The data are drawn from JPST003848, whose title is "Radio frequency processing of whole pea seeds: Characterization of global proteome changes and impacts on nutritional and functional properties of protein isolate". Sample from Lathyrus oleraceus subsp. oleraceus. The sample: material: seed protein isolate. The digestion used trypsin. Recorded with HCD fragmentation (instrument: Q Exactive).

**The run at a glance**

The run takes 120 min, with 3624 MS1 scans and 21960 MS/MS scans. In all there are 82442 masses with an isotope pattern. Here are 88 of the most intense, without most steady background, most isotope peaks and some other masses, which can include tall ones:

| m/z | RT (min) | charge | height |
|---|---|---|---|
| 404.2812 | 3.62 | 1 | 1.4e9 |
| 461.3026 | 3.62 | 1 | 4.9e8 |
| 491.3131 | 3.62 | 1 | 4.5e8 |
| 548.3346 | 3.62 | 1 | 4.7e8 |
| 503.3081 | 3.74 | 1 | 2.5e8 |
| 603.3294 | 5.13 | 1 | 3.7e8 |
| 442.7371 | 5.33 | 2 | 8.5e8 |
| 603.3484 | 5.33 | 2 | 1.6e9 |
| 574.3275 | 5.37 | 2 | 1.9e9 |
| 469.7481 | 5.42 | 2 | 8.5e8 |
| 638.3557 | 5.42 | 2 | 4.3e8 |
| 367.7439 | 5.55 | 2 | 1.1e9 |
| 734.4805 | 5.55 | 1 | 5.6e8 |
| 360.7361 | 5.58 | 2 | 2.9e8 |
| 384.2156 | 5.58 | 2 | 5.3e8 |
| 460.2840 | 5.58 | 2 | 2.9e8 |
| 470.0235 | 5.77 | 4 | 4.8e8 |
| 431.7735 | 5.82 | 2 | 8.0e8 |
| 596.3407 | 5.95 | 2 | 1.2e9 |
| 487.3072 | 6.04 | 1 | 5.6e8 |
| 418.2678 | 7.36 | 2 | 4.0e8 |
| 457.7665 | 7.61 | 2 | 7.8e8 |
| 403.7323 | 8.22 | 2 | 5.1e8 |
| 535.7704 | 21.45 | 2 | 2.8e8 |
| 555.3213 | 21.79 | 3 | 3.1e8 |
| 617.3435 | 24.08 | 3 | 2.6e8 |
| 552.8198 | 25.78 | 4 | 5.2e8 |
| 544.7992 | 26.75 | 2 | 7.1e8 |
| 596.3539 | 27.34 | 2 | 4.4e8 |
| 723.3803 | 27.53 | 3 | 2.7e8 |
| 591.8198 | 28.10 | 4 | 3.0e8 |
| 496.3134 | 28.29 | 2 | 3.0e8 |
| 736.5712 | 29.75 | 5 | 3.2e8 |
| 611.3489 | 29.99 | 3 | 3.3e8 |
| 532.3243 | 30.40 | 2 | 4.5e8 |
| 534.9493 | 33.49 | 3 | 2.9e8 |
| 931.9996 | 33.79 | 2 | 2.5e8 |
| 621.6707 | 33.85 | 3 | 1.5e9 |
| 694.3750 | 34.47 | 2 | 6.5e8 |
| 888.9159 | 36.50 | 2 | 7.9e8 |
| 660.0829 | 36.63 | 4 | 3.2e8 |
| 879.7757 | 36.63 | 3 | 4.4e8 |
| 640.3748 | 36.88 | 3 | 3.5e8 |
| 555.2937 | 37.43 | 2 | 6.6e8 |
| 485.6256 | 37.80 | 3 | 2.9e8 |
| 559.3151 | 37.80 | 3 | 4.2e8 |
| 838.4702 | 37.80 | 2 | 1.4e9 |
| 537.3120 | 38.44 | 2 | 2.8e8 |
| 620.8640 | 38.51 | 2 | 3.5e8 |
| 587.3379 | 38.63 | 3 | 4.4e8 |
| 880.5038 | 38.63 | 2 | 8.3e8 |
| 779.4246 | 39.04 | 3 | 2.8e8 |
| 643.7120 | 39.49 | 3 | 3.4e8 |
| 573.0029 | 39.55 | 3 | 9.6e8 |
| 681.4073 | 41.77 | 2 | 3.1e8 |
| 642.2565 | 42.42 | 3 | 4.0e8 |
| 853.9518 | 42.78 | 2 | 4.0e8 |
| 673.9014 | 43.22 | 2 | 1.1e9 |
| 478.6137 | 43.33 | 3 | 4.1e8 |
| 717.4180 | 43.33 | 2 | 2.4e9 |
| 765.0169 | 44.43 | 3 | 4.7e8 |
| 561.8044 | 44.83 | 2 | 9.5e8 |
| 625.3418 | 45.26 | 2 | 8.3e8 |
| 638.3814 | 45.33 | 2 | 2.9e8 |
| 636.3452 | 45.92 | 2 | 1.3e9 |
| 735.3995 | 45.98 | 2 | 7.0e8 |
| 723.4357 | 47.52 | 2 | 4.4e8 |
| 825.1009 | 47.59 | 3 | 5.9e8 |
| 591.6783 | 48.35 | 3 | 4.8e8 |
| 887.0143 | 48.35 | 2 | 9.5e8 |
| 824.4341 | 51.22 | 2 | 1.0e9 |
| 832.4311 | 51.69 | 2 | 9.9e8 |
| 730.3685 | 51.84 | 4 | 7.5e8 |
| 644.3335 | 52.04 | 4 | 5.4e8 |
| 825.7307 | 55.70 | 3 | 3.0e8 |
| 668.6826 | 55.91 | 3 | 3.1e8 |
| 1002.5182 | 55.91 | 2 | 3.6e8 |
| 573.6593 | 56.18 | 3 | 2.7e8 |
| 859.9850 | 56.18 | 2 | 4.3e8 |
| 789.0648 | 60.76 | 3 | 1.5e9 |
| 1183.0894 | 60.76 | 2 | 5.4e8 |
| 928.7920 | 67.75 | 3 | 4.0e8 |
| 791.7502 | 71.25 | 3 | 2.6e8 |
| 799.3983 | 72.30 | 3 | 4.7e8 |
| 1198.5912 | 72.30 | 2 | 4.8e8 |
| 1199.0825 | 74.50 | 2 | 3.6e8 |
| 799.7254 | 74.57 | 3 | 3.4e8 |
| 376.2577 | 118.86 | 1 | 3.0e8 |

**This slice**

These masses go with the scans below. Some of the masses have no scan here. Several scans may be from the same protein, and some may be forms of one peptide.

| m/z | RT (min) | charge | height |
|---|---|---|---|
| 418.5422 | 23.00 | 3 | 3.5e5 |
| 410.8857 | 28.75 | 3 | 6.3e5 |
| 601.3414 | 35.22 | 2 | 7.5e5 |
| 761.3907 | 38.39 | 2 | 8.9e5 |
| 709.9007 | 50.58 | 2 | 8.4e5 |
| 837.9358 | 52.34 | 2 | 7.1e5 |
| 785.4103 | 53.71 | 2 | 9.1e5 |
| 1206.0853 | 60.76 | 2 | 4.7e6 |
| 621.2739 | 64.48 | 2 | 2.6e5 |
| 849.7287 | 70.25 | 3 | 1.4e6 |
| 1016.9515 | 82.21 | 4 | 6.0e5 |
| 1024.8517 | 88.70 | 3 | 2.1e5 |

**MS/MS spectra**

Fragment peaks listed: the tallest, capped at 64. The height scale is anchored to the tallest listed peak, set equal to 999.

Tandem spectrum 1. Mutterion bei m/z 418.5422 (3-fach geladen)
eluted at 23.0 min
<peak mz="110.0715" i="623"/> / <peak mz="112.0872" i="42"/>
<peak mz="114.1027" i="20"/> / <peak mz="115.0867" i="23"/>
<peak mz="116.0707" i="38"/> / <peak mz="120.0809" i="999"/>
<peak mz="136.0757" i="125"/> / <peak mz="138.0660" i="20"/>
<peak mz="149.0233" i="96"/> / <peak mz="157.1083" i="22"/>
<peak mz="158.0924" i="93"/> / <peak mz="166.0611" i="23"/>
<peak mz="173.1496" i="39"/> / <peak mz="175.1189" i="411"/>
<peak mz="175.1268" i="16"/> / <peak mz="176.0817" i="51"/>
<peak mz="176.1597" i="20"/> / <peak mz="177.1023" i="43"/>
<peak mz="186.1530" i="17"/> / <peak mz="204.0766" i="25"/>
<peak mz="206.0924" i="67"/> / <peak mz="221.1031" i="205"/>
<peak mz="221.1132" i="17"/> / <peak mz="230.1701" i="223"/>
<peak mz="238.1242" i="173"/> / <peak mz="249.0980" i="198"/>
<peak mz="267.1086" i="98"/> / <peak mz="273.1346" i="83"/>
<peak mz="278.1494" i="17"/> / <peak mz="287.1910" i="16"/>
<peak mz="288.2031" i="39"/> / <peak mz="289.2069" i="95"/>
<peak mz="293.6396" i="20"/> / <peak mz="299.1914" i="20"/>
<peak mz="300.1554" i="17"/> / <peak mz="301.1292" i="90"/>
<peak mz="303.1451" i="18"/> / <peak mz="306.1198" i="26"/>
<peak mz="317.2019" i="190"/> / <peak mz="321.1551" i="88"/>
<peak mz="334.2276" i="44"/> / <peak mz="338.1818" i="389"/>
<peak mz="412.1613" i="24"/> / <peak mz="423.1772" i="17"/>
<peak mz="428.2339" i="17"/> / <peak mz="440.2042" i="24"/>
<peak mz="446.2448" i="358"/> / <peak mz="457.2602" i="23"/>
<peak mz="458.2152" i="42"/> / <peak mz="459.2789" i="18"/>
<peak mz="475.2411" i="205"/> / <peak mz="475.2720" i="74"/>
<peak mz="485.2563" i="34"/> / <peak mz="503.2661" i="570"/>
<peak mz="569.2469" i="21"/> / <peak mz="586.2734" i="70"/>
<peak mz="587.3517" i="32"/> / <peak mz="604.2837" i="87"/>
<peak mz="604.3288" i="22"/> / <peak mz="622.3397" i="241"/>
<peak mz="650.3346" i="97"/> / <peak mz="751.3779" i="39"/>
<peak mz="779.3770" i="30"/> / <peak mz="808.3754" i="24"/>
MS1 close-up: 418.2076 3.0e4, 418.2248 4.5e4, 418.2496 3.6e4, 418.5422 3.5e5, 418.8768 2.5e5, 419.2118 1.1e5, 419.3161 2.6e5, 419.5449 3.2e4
Best candidate: (+229.16)-SEGFEHYR [near certain, 99%]
Annotated peaks: y1 +R 175.12 | y2 +Y 338.18 | y3 +H 475.24 | y3++ 238.12 | y4 +E 604.28 | y6 +GF 808.38 | b1 +(+229.16)-S 317.20 | b2 +E 446.24 | b3 +G 503.27 | b4 +F 650.33 | b5 +E 779.38 | y1-H2O 157.11 | y1-NH3 158.09 | y2-NH3 321.16 | y3-NH3 458.22 | y4-H2O 586.27 | y4-H2O++ 293.64 | b2-H2O 428.23 | b3-H2O 485.26 | a1 289.21 | a3 475.27 | a4 622.34 | a5 751.38 | internal EH-H2O 249.10 | internal EH 267.11 | internal HY-CO 273.13 | internal HY 301.13 | immonium H 110.07 | immonium R-NH3 112.09 | immonium F 120.08 | immonium Y 136.08 | tag ion 230.17

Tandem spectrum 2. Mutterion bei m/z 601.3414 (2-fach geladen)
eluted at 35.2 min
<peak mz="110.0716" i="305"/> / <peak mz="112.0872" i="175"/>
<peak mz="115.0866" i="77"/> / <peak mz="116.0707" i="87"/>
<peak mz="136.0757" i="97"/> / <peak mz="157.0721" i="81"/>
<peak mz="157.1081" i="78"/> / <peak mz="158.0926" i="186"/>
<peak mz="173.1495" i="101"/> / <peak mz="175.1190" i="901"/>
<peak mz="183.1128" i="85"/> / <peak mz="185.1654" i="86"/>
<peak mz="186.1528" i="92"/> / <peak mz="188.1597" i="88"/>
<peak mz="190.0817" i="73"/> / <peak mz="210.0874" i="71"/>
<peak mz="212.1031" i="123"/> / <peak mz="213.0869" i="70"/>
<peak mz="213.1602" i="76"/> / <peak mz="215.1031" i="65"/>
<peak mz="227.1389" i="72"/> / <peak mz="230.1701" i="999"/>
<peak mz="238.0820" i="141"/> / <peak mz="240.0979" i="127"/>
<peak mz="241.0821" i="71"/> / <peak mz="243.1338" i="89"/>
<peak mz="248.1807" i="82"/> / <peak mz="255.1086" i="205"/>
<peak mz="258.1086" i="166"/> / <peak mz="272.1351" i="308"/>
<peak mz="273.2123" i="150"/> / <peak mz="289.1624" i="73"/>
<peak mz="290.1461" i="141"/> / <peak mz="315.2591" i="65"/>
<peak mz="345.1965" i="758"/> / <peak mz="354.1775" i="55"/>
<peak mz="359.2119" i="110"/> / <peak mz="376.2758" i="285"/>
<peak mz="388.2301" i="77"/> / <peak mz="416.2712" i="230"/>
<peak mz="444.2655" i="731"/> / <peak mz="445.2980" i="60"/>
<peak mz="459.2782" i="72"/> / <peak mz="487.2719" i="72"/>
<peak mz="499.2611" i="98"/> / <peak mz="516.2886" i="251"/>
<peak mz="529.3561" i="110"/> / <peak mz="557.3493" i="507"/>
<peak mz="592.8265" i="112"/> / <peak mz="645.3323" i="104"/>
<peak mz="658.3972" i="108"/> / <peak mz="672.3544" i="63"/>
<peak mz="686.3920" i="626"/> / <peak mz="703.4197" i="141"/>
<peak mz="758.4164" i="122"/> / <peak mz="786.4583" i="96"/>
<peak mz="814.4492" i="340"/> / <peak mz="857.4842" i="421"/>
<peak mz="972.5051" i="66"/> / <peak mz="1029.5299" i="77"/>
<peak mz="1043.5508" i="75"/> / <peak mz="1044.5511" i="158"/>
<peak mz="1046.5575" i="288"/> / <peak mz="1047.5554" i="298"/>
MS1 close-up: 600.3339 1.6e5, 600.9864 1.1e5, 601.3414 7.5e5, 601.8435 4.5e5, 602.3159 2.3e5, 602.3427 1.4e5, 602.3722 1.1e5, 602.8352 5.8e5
Best candidate: (+229.16)-DVIEQVNR [near certain, 99%]
Annotated peaks: y1 +R 175.12 | y2 +N 289.16 | y3 +V 388.23 | y4 +Q 516.29 | y5 +E 645.33 | y6 +I 758.42 | y7 +V 857.48 | b1 +(+229.16)-D 345.20 | b2 +V 444.27 | b3 +I 557.35 | b4 +E 686.39 | b5 +Q 814.45 | y1-H2O 157.11 | y1-NH3 158.09 | y2-NH3 272.14 | y4-NH3 499.26 | a2 416.27 | a3 529.36 | a4 658.40 | a5 786.46 | prec-NH3++ 592.83 | internal VI-CO 185.17 | internal VI 213.16 | internal EQ-H2O 240.10 | internal IE 243.13 | internal EQ 258.11 | immonium R-NH3 112.09 | tag ion 230.17

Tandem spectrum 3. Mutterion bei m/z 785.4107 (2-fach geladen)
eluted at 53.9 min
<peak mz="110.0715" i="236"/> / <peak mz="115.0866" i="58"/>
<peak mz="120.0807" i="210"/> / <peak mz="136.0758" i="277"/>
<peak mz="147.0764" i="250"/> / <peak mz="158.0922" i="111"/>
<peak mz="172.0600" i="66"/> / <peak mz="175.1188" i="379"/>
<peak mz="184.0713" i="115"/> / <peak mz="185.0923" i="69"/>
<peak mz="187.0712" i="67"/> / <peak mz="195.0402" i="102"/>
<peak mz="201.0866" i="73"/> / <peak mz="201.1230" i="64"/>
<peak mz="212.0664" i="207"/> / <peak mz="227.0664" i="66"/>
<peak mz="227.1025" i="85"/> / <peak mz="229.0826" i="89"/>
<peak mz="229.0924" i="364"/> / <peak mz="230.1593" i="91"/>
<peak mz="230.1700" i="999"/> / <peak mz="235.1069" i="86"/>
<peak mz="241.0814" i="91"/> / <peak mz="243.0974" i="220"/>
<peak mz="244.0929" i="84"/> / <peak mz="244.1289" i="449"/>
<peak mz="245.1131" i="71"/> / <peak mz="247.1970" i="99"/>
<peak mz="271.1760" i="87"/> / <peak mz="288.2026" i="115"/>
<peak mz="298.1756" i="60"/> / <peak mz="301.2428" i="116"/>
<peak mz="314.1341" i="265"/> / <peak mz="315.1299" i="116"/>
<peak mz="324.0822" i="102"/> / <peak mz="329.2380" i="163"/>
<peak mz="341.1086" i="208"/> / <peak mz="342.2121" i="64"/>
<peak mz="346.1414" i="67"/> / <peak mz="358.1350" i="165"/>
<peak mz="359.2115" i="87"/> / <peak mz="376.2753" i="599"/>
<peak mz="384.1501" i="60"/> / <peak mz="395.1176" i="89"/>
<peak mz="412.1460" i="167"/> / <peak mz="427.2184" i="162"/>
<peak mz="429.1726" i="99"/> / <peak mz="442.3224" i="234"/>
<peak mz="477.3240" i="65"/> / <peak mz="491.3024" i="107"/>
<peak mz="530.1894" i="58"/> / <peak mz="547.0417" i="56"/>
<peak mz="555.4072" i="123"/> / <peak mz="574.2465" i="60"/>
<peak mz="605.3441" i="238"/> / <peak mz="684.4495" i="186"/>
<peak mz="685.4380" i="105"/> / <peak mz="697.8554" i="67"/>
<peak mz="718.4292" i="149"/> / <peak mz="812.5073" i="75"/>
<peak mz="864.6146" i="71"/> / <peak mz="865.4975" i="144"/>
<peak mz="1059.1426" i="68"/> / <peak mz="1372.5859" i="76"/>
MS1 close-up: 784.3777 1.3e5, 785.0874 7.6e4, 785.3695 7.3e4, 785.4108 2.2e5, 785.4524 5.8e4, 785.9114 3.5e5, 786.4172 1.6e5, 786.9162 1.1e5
Best candidate: no confident match

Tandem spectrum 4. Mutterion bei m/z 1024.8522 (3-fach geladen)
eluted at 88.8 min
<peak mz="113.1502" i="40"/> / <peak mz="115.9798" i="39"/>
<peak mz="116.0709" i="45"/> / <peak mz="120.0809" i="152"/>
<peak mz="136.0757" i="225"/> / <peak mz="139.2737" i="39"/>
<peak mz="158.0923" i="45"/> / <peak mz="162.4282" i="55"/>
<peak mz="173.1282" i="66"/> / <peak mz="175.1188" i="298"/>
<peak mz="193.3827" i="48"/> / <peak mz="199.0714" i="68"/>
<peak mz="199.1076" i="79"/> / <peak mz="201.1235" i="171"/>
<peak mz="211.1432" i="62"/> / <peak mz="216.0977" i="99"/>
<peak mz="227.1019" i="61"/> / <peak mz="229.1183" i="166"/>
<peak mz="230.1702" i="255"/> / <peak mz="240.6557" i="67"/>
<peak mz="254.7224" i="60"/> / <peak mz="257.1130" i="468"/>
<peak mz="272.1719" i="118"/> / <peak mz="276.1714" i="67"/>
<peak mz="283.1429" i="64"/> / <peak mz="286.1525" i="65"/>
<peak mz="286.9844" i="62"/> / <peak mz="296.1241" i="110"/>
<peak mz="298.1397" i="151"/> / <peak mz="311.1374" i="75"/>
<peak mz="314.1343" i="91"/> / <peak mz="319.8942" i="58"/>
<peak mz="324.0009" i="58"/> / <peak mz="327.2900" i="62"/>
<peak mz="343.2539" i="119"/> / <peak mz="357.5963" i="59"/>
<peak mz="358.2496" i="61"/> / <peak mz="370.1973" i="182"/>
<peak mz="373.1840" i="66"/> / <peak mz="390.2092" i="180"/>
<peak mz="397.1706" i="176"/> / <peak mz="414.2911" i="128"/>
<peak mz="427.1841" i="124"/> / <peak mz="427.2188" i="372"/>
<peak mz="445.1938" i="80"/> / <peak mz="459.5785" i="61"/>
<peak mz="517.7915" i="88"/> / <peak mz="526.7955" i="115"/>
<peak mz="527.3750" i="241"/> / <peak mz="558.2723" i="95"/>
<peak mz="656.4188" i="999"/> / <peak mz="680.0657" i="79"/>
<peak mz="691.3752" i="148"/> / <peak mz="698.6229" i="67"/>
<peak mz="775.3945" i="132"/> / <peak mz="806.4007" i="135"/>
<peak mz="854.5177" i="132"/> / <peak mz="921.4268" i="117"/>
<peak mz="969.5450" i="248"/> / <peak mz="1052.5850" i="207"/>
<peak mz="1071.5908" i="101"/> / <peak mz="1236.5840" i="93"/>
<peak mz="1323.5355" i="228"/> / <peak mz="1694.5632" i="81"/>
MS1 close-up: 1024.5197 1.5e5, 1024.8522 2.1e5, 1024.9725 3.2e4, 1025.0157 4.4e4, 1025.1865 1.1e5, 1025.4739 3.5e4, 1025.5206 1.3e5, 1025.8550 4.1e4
Best candidate: (+229.16)-IALEPTDTVEVYFQSLDDDTSISQR at M+1 [near certain, 98%]
Annotated peaks: y1 +R 175.12 | y3 +SQ 390.21 | y6 +TSI 691.38 | y7 +D 806.40 | y8 +D 921.43 | b1 +(+229.16)-I 343.25 | b2 +A 414.29 | b3 +L 527.38 | b4 +E 656.42 | b6 +PT 854.52 | b7 +D 969.55 | y1-NH3 158.09 | y2-NH3 286.15 | y3-NH3 373.18 | b8-H2O 1052.59 | internal TV-CO 173.13 | internal PT 199.11 | internal TV 201.12 | internal QS 216.10 | internal EP 227.10 | internal VE 229.12 | internal YF-CO 283.14 | internal PTD-H2O 296.12 | internal YF 311.14 | internal PTD 314.13 | internal DTVE 445.19 | immonium F 120.08 | immonium Y 136.08 | tag ion 230.17

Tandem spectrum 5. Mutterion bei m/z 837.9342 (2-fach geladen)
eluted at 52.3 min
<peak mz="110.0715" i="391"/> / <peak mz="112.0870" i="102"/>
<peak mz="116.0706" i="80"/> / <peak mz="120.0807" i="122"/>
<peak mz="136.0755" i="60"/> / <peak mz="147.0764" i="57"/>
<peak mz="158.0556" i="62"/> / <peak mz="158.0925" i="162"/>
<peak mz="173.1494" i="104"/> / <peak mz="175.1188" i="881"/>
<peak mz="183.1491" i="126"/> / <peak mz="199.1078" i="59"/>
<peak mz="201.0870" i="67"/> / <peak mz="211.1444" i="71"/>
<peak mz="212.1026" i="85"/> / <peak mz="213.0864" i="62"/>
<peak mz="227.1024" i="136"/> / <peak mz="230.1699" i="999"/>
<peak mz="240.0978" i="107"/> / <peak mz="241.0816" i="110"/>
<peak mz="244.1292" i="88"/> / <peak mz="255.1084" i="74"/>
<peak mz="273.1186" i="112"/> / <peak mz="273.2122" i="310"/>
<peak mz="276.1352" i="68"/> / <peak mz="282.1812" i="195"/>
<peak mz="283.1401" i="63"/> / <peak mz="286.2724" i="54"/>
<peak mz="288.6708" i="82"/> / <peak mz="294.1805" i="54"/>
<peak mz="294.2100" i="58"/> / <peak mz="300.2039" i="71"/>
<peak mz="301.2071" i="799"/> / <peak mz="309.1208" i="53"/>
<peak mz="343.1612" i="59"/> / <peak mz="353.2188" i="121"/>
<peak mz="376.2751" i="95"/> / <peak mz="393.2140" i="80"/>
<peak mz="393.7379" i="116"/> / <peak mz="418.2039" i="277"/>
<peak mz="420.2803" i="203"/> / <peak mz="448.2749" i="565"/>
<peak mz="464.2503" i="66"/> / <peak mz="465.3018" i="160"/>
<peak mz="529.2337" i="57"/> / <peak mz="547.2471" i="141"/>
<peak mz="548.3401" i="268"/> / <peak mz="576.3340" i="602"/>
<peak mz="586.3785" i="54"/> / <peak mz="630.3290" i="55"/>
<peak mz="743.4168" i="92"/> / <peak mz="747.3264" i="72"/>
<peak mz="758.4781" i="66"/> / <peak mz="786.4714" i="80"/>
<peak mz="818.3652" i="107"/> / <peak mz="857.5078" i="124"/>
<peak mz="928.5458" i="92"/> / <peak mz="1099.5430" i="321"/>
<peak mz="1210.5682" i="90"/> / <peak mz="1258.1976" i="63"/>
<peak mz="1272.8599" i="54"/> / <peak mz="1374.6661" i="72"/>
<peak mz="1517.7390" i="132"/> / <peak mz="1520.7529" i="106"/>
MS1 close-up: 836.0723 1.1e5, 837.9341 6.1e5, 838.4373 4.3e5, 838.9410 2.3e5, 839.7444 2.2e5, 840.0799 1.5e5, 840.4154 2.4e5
Best candidate: (+229.16)-AFQPLAAAEEGADR [near certain, 99%]
Annotated peaks: y1 +R 175.12 | y4 +GAD 418.20 | y5 +E 547.25 | y7 +AE 747.33 | y8 +A 818.37 | y11 +PLA 1099.54 | y13 +FQ 1374.67 | b1 +(+229.16)-A 301.21 | b2 +F 448.27 | b3 +Q 576.33 | b5 +PL 786.47 | b6 +A 857.51 | b7 +A 928.55 | y1-NH3 158.09 | y2-NH3 273.12 | y5-H2O 529.23 | y12-NH3 1210.57 | a1 273.21 | a2 420.28 | a3 548.34 | a5 758.48 | internal PL-CO 183.15 | internal AE 201.09 | internal PL 211.14 | internal FQ 276.14 | internal PLA 282.18 | internal AAAE 343.16 | internal PLAA 353.22 | immonium R-NH3 112.09 | immonium F 120.08 | tag ion 230.17

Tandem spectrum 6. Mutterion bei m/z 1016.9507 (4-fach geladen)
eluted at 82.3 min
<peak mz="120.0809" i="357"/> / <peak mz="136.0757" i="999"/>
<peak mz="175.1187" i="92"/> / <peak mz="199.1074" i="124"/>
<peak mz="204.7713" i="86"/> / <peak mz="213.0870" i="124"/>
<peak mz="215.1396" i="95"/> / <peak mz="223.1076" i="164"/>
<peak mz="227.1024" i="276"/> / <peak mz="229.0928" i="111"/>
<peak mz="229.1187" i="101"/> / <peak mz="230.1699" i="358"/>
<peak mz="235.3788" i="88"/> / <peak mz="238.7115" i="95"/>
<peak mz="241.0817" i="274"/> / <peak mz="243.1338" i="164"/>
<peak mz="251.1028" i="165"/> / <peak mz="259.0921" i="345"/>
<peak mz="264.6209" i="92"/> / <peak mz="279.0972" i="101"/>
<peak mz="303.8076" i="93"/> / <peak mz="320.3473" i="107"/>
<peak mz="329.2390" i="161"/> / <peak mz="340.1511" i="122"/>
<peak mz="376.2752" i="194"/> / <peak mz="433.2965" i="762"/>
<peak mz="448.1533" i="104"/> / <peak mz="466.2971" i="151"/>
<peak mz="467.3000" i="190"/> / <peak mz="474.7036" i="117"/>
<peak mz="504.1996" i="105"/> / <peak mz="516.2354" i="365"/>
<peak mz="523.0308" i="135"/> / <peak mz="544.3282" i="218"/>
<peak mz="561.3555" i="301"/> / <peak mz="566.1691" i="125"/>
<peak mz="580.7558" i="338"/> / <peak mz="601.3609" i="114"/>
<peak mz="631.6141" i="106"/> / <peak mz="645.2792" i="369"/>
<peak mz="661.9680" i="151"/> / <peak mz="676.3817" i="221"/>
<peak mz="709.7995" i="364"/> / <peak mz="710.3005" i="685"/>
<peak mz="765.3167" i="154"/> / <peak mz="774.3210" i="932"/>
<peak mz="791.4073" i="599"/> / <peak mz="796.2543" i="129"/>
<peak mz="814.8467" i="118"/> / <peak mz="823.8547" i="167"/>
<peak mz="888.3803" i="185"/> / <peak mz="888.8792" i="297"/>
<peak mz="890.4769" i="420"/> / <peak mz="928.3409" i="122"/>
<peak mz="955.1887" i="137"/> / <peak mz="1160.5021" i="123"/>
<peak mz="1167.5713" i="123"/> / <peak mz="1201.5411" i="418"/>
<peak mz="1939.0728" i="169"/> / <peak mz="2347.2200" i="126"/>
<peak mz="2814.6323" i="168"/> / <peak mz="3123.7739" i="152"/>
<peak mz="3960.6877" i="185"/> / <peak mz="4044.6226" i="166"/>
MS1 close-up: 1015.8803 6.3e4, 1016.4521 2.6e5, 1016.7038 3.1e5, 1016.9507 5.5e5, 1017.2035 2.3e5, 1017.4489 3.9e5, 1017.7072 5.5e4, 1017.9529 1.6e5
Best candidate: (+229.16)-VHYGDDDEEEEVELEEFYDYTSSYVDDQGK(+229.16) at M+2 [near certain, 99%]
Annotated peaks: y1 +K(+229.16) 376.28 | y2 +G 433.30 | y3 +Q 561.36 | y4 +D 676.38 | y5 +D 791.41 | y6 +V 890.48 | b1 +(+229.16)-V 329.24 | b2 +H 466.30 | b7++ 516.24 | b8 +E 1160.50 | b8++ 580.76 | b9++ +E 645.28 | b10++ +E 709.80 | b11++ +E 774.32 | b12++ +V 823.85 | b13++ +E 888.38 | y3-NH3 544.33 | b11-H2O++ 765.32 | b12-H2O++ 814.85 | a3 601.36 | internal EL-CO 215.14 | internal SY-CO 223.11 | internal EV 229.12 | internal EE-H2O 241.08 | internal EL 243.13 | internal SY 251.10 | internal EE 259.09 | internal YD 279.10 | immonium F 120.08 | immonium Y 136.08 | tag ion 230.17 | b10++ 13C 710.30 | b13++ 13C 888.88

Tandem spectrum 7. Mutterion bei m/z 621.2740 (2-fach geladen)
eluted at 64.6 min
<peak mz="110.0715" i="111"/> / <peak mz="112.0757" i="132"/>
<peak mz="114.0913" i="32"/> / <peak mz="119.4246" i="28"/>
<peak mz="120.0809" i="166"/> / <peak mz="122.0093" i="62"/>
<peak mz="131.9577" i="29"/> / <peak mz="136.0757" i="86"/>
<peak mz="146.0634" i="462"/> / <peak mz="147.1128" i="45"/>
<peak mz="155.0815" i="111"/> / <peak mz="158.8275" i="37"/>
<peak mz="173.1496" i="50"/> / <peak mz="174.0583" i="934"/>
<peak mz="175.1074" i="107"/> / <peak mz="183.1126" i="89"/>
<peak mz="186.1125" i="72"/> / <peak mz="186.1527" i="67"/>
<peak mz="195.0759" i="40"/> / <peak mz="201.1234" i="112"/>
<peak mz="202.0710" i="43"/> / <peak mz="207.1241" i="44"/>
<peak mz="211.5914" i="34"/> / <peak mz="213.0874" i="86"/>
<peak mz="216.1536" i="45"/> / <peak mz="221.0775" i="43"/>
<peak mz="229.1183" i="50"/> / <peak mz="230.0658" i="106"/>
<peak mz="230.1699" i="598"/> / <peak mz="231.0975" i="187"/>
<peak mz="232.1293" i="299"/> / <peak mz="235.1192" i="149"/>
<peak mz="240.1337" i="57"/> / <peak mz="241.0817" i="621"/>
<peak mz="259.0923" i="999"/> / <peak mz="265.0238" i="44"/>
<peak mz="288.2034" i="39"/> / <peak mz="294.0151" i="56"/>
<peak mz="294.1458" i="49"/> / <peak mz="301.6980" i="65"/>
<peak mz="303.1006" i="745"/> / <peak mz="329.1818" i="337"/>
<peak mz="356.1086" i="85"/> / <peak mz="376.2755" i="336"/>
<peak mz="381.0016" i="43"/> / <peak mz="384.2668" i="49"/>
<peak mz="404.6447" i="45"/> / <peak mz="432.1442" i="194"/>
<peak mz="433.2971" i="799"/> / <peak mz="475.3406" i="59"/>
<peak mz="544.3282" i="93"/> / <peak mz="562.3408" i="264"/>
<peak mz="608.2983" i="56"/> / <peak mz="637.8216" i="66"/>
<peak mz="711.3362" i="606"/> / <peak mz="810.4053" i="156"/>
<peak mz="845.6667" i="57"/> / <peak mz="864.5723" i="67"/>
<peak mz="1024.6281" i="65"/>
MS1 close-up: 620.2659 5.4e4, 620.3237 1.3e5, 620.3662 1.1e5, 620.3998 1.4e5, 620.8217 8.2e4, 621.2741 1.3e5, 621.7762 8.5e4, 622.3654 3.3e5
Best candidate: [+42.0106]-MEEVC[+45.9877]EGK[+229.1629] [very likely, 90%]
Annotated peaks: y1 +K[+229.1629] 376.28 | y2 +G 433.30 | y3 +E 562.34 | y4 +C[+45.9877] 711.34 | y5 +V 810.41 | b1 +[+42.0106]-M 174.06 | b2 +E 303.10 | b3 +E 432.14 | y3-H2O 544.33 | a1 146.06 | internal EV-CO 201.12 | internal EV 229.12 | internal EE-CO 231.10 | internal EE-H2O 241.08 | internal EE 259.09 | tag ion 230.17

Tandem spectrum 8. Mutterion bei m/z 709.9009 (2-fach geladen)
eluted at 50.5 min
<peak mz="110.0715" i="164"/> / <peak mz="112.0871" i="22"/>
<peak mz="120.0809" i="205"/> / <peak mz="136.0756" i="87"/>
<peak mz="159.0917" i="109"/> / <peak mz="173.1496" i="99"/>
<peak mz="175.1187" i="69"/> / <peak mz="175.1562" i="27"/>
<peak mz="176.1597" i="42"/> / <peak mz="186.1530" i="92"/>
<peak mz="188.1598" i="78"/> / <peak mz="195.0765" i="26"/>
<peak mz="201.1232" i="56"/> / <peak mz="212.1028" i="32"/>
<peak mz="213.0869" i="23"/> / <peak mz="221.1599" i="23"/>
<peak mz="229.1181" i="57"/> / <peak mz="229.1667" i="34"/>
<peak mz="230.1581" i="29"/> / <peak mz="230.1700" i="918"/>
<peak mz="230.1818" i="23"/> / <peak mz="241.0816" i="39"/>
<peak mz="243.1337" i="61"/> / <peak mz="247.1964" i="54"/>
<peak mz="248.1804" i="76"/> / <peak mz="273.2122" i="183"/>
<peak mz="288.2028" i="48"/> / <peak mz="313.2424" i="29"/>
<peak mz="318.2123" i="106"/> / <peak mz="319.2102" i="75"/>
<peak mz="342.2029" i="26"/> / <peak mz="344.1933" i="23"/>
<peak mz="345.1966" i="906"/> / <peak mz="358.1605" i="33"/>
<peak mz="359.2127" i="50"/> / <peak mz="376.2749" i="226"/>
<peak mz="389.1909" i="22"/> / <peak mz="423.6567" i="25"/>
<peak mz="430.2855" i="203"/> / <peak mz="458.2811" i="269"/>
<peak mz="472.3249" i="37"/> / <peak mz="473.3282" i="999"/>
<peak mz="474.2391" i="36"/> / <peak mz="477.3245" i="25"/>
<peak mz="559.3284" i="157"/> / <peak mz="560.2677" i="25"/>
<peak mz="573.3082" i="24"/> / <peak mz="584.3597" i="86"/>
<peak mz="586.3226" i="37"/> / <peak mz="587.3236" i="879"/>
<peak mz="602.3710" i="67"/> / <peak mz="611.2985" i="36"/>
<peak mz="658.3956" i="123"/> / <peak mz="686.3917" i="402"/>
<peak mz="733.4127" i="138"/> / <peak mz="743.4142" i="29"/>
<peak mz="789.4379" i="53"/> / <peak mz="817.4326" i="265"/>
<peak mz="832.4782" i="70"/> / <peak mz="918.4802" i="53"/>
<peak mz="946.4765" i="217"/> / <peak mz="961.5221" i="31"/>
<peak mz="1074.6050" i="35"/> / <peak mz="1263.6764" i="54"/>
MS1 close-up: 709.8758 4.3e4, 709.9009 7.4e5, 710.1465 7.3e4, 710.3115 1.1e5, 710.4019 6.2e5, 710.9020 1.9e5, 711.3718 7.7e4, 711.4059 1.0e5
Best candidate: (+229.16)-DIEVMEPK(+229.16) [near certain, 99%]
Annotated peaks: y1 +K(+229.16) 376.27 | y2 +P 473.33 | y3 +E 602.37 | y4 +M 733.41 | y5 +V 832.48 | y6 +E 961.52 | y7 +I 1074.61 | b1 +(+229.16)-D 345.20 | b2 +I 458.28 | b3 +E 587.32 | b4 +V 686.39 | b5 +M 817.43 | b6 +E 946.48 | y3-H2O 584.36 | a2 430.29 | a3 559.33 | a4 658.40 | a5 789.44 | a6 918.48 | internal EV-CO 201.12 | internal EV 229.12 | internal IE 243.13 | internal IEV 342.20 | tag ion 230.17

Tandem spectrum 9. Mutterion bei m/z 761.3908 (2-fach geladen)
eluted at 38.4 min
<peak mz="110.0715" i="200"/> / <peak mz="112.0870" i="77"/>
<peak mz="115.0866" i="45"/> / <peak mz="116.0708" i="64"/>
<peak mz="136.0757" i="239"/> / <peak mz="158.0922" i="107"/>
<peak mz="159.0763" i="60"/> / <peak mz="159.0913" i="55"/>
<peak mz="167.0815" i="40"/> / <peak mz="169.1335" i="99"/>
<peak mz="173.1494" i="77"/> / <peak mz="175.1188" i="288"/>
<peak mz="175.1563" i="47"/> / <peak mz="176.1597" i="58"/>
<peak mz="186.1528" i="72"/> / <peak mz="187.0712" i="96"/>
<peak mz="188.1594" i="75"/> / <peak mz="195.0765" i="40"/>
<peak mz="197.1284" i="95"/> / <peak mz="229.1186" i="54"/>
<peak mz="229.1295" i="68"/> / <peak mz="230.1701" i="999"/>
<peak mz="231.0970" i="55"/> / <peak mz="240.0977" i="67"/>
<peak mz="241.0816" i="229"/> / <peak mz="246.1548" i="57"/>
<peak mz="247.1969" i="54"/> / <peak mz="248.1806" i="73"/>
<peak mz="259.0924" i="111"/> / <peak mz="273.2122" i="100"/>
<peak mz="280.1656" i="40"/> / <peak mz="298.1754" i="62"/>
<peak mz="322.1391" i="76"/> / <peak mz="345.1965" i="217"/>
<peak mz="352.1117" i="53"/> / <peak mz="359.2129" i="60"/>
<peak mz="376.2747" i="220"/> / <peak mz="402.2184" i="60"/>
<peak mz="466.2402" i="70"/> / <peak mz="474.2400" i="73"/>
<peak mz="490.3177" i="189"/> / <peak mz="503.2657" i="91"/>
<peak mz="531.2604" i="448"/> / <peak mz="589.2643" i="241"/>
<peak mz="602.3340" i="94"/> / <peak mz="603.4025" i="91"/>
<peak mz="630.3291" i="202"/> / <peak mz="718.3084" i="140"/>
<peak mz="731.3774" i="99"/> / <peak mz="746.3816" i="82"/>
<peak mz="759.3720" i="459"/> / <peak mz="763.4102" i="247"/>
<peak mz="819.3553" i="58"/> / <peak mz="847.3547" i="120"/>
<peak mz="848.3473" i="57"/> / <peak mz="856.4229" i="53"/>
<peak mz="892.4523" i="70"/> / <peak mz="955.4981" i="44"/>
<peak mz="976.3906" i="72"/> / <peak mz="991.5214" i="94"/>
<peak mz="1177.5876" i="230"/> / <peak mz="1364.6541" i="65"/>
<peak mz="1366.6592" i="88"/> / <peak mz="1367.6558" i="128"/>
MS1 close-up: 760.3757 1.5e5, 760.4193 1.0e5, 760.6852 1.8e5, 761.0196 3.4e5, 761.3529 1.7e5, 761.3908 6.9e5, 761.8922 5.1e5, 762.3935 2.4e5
Best candidate: (+229.16)-DGEVEPVTGYAR [near certain, 99%]
Annotated peaks: y1 +R 175.12 | y2 +A 246.15 | y4 +GY 466.24 | y7 +PVT 763.41 | y8 +E 892.45 | y9 +V 991.52 | y11 +GE 1177.59 | b1 +(+229.16)-D 345.20 | b2 +G 402.22 | b3 +E 531.26 | b4 +V 630.33 | b5 +E 759.37 | b6 +P 856.42 | b7 +V 955.50 | y1-NH3 158.09 | y2-NH3 229.13 | y7-NH3 746.38 | a3 503.27 | a4 602.33 | a5 731.38 | internal PVT-H2O 280.17 | internal PVT 298.18 | internal TGY 322.14 | immonium R-NH3 112.09 | immonium Y 136.08 | tag ion 230.17

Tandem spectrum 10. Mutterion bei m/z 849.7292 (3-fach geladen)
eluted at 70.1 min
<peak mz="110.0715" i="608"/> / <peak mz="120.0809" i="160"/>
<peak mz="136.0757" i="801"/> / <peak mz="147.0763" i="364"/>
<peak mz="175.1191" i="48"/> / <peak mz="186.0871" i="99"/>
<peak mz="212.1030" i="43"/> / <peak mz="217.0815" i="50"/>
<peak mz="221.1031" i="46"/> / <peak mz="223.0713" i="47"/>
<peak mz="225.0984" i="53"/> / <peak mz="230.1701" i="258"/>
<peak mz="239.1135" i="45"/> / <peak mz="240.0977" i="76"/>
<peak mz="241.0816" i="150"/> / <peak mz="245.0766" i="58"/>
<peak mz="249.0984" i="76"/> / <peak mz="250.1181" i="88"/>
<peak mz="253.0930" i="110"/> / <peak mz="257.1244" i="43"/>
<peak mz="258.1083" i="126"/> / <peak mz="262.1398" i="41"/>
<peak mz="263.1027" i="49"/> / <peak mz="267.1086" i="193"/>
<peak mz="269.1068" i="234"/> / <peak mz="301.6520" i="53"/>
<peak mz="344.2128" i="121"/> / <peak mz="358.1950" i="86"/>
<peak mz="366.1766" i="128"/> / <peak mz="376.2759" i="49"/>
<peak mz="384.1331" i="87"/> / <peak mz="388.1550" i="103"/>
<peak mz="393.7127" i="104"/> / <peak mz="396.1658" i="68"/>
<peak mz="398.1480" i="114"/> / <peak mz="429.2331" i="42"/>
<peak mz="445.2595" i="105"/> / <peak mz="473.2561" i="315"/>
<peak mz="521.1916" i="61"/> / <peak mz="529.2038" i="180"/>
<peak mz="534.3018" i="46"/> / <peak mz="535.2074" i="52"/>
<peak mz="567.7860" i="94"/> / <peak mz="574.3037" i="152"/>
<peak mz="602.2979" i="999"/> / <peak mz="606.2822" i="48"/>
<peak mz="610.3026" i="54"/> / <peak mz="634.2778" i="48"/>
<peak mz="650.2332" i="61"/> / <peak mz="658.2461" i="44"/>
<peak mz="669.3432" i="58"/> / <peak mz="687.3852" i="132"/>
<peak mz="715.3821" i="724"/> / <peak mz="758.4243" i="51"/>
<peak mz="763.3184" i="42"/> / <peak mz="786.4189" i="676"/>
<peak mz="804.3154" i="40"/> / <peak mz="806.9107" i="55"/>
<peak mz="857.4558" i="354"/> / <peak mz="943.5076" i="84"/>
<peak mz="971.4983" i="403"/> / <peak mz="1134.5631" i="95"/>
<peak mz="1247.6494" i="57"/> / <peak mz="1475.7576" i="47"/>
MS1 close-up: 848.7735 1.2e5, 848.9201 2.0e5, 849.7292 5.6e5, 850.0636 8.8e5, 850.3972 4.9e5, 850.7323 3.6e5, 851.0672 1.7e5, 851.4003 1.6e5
Best candidate: (+229.16)-NEELAANYLLDHMHEFDEQ [near certain, 99%]
Annotated peaks: y1 +Q 147.08 | y6 804.32 | b1 +(+229.16)-N 344.21 | b2 +E 473.26 | b3 +E 602.30 | b4 +L 715.38 | b5 +A 786.42 | b6 +A 857.46 | b7 +N 971.50 | b8 +Y 1134.56 | b9 +L 1247.65 | b11 +LD 1475.76 | b12++ +H 806.91 | y2-H2O 258.11 | y4-NH3 521.19 | y5-NH3 650.23 | a2 445.26 | a3 574.30 | a4 687.39 | a5 758.42 | a7 943.51 | internal AN 186.09 | internal DE-CO 217.08 | internal DH-CO 225.10 | internal HE-CO 239.11 | internal DE 245.08 | internal HE-H2O 249.10 | internal DH 253.09 | internal AAN 257.12 | internal FD 263.10 | internal HE 267.11 | internal HM 269.11 | internal LDH 366.18 | internal DHM 384.13 | internal MHE 398.15 | internal HEFD 529.20 | internal HMHE 535.21 | immonium H 110.07 | immonium F 120.08 | immonium Y 136.08 | tag ion 230.17

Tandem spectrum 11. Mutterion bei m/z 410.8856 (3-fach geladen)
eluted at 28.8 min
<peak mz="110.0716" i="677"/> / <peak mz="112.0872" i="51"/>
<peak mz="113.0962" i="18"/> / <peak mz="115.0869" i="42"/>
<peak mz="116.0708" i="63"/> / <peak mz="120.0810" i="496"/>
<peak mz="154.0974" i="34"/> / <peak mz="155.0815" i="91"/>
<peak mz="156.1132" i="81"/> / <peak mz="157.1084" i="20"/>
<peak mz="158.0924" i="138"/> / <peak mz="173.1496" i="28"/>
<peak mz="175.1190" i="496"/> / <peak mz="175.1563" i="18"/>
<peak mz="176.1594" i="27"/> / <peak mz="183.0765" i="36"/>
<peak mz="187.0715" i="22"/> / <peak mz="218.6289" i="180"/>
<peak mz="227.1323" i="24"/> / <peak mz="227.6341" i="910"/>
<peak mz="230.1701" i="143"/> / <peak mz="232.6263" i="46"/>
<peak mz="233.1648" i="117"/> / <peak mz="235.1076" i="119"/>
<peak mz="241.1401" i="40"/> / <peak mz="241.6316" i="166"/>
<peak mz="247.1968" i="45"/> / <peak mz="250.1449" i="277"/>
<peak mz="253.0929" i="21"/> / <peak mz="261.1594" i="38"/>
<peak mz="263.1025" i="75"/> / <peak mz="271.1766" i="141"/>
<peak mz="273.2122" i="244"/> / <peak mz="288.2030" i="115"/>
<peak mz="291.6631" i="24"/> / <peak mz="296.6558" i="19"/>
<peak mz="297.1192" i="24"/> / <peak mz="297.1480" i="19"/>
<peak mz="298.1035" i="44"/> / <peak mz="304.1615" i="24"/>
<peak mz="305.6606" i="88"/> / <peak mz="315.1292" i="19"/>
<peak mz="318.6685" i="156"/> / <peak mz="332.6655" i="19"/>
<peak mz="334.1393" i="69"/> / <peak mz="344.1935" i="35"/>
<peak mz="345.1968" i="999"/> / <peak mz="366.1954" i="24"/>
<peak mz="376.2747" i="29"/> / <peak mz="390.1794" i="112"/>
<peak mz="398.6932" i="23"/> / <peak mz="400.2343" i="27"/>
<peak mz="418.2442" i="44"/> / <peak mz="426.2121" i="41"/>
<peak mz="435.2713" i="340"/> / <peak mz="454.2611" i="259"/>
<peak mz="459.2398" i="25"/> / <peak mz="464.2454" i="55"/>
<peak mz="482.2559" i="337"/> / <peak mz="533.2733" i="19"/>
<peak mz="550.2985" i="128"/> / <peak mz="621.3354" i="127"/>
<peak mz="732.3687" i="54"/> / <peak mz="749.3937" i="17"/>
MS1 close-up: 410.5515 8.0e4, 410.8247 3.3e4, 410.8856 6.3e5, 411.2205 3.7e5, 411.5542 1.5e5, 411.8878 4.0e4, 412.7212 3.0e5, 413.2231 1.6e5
Best candidate: (+229.16)-DHQADFLR [near certain, 99%]
Annotated peaks: y1 +R 175.12 | y2 +L 288.20 | y3 +F 435.27 | y4 +D 550.30 | y5 +A 621.34 | y6 +Q 749.39 | b1 +(+229.16)-D 345.20 | b2 +H 482.26 | b2++ 241.63 | b3++ +Q 305.66 | b5++ +AD 398.69 | y1-H2O 157.11 | y1-NH3 158.09 | y2-NH3 271.18 | y3-NH3 418.24 | y4-NH3 533.27 | y6-NH3 732.37 | y6-H2O++ 366.20 | b2-H2O 464.25 | b2-H2O++ 232.63 | b3-H2O++ 296.66 | b3-NH3++ 297.15 | b4-NH3++ 332.67 | b5-NH3++ 390.18 | a2 454.26 | internal AD 187.07 | internal FL-CO 233.16 | internal DF-CO 235.11 | internal FL 261.16 | internal DF 263.10 | internal QAD 315.13 | internal ADF 334.14 | immonium H 110.07 | immonium R-NH3 112.09 | immonium F 120.08 | tag ion 230.17

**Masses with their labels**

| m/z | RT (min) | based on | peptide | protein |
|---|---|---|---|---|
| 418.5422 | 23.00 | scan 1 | (+229.16)-SEGFEHYR | PCNA |
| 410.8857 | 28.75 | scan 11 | (+229.16)-DHQADFLR | Ubiquitin receptor RAD23 (A0A9D4WIP7) |
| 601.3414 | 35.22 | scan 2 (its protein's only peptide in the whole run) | (+229.16)-DVIEQVNR | ArsA/GET3 Anion-transporting ATPase-like domain-containing protein (A0A9D4XJF3) (rests on one peptide) |
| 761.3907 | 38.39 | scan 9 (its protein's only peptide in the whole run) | (+229.16)-DGEVEPVTGYAR | L-cysteine desulfhydrase (A0A9D4XTW1) (rests on one peptide) |
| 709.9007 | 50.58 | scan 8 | (+229.16)-DIEVMEPK(+229.16) | 26S proteasome non-ATPase regulatory subunit 2 homolog (A0A9D4VQC8) |
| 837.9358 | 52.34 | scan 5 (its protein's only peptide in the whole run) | (+229.16)-AFQPLAAAEEGADR | ATP-dependent Clp protease proteolytic subunit (A0A9D5AB12) (rests on one peptide) |
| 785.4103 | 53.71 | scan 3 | unassigned | - |
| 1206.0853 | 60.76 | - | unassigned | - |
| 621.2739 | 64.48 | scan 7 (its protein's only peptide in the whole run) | [+42.0106]-MEEVC[+45.9877]EGK[+229.1629] | isoleucine--tRNA ligase (A0A9D4VQP5) (rests on one peptide) |
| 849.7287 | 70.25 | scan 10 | (+229.16)-NEELAANYLLDHMHEFDEQ | Ubiquitin receptor RAD23 (A0A9D4WIP7) |
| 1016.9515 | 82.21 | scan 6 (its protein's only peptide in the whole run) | (+229.16)-VHYGDDDEEEEVELEEFYDYTSSYVDDQGK(+229.16) at M+2 | Cytoplasmic 60S subunit biogenesis factor REI1 1 (A0A9D5A5X3) (rests on one peptide) |
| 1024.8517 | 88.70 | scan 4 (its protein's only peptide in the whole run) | (+229.16)-IALEPTDTVEVYFQSLDDDTSISQR at M+1 | isoleucine--tRNA ligase (A0A9D4VQP5) (rests on one peptide) |

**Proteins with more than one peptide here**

- Scans 4 and 7: 2 peptides of isoleucine--tRNA ligase (KIW84_073892, A0A9D4VQP5). These scans cover residues 1-8 and 1027-1051 of its 1180 residues.
- Scans 10 and 11: 2 peptides of Ubiquitin receptor RAD23 (KIW84_066126, A0A9D4WIP7). These scans cover residues 325-332 and 390-408 of its 408 residues.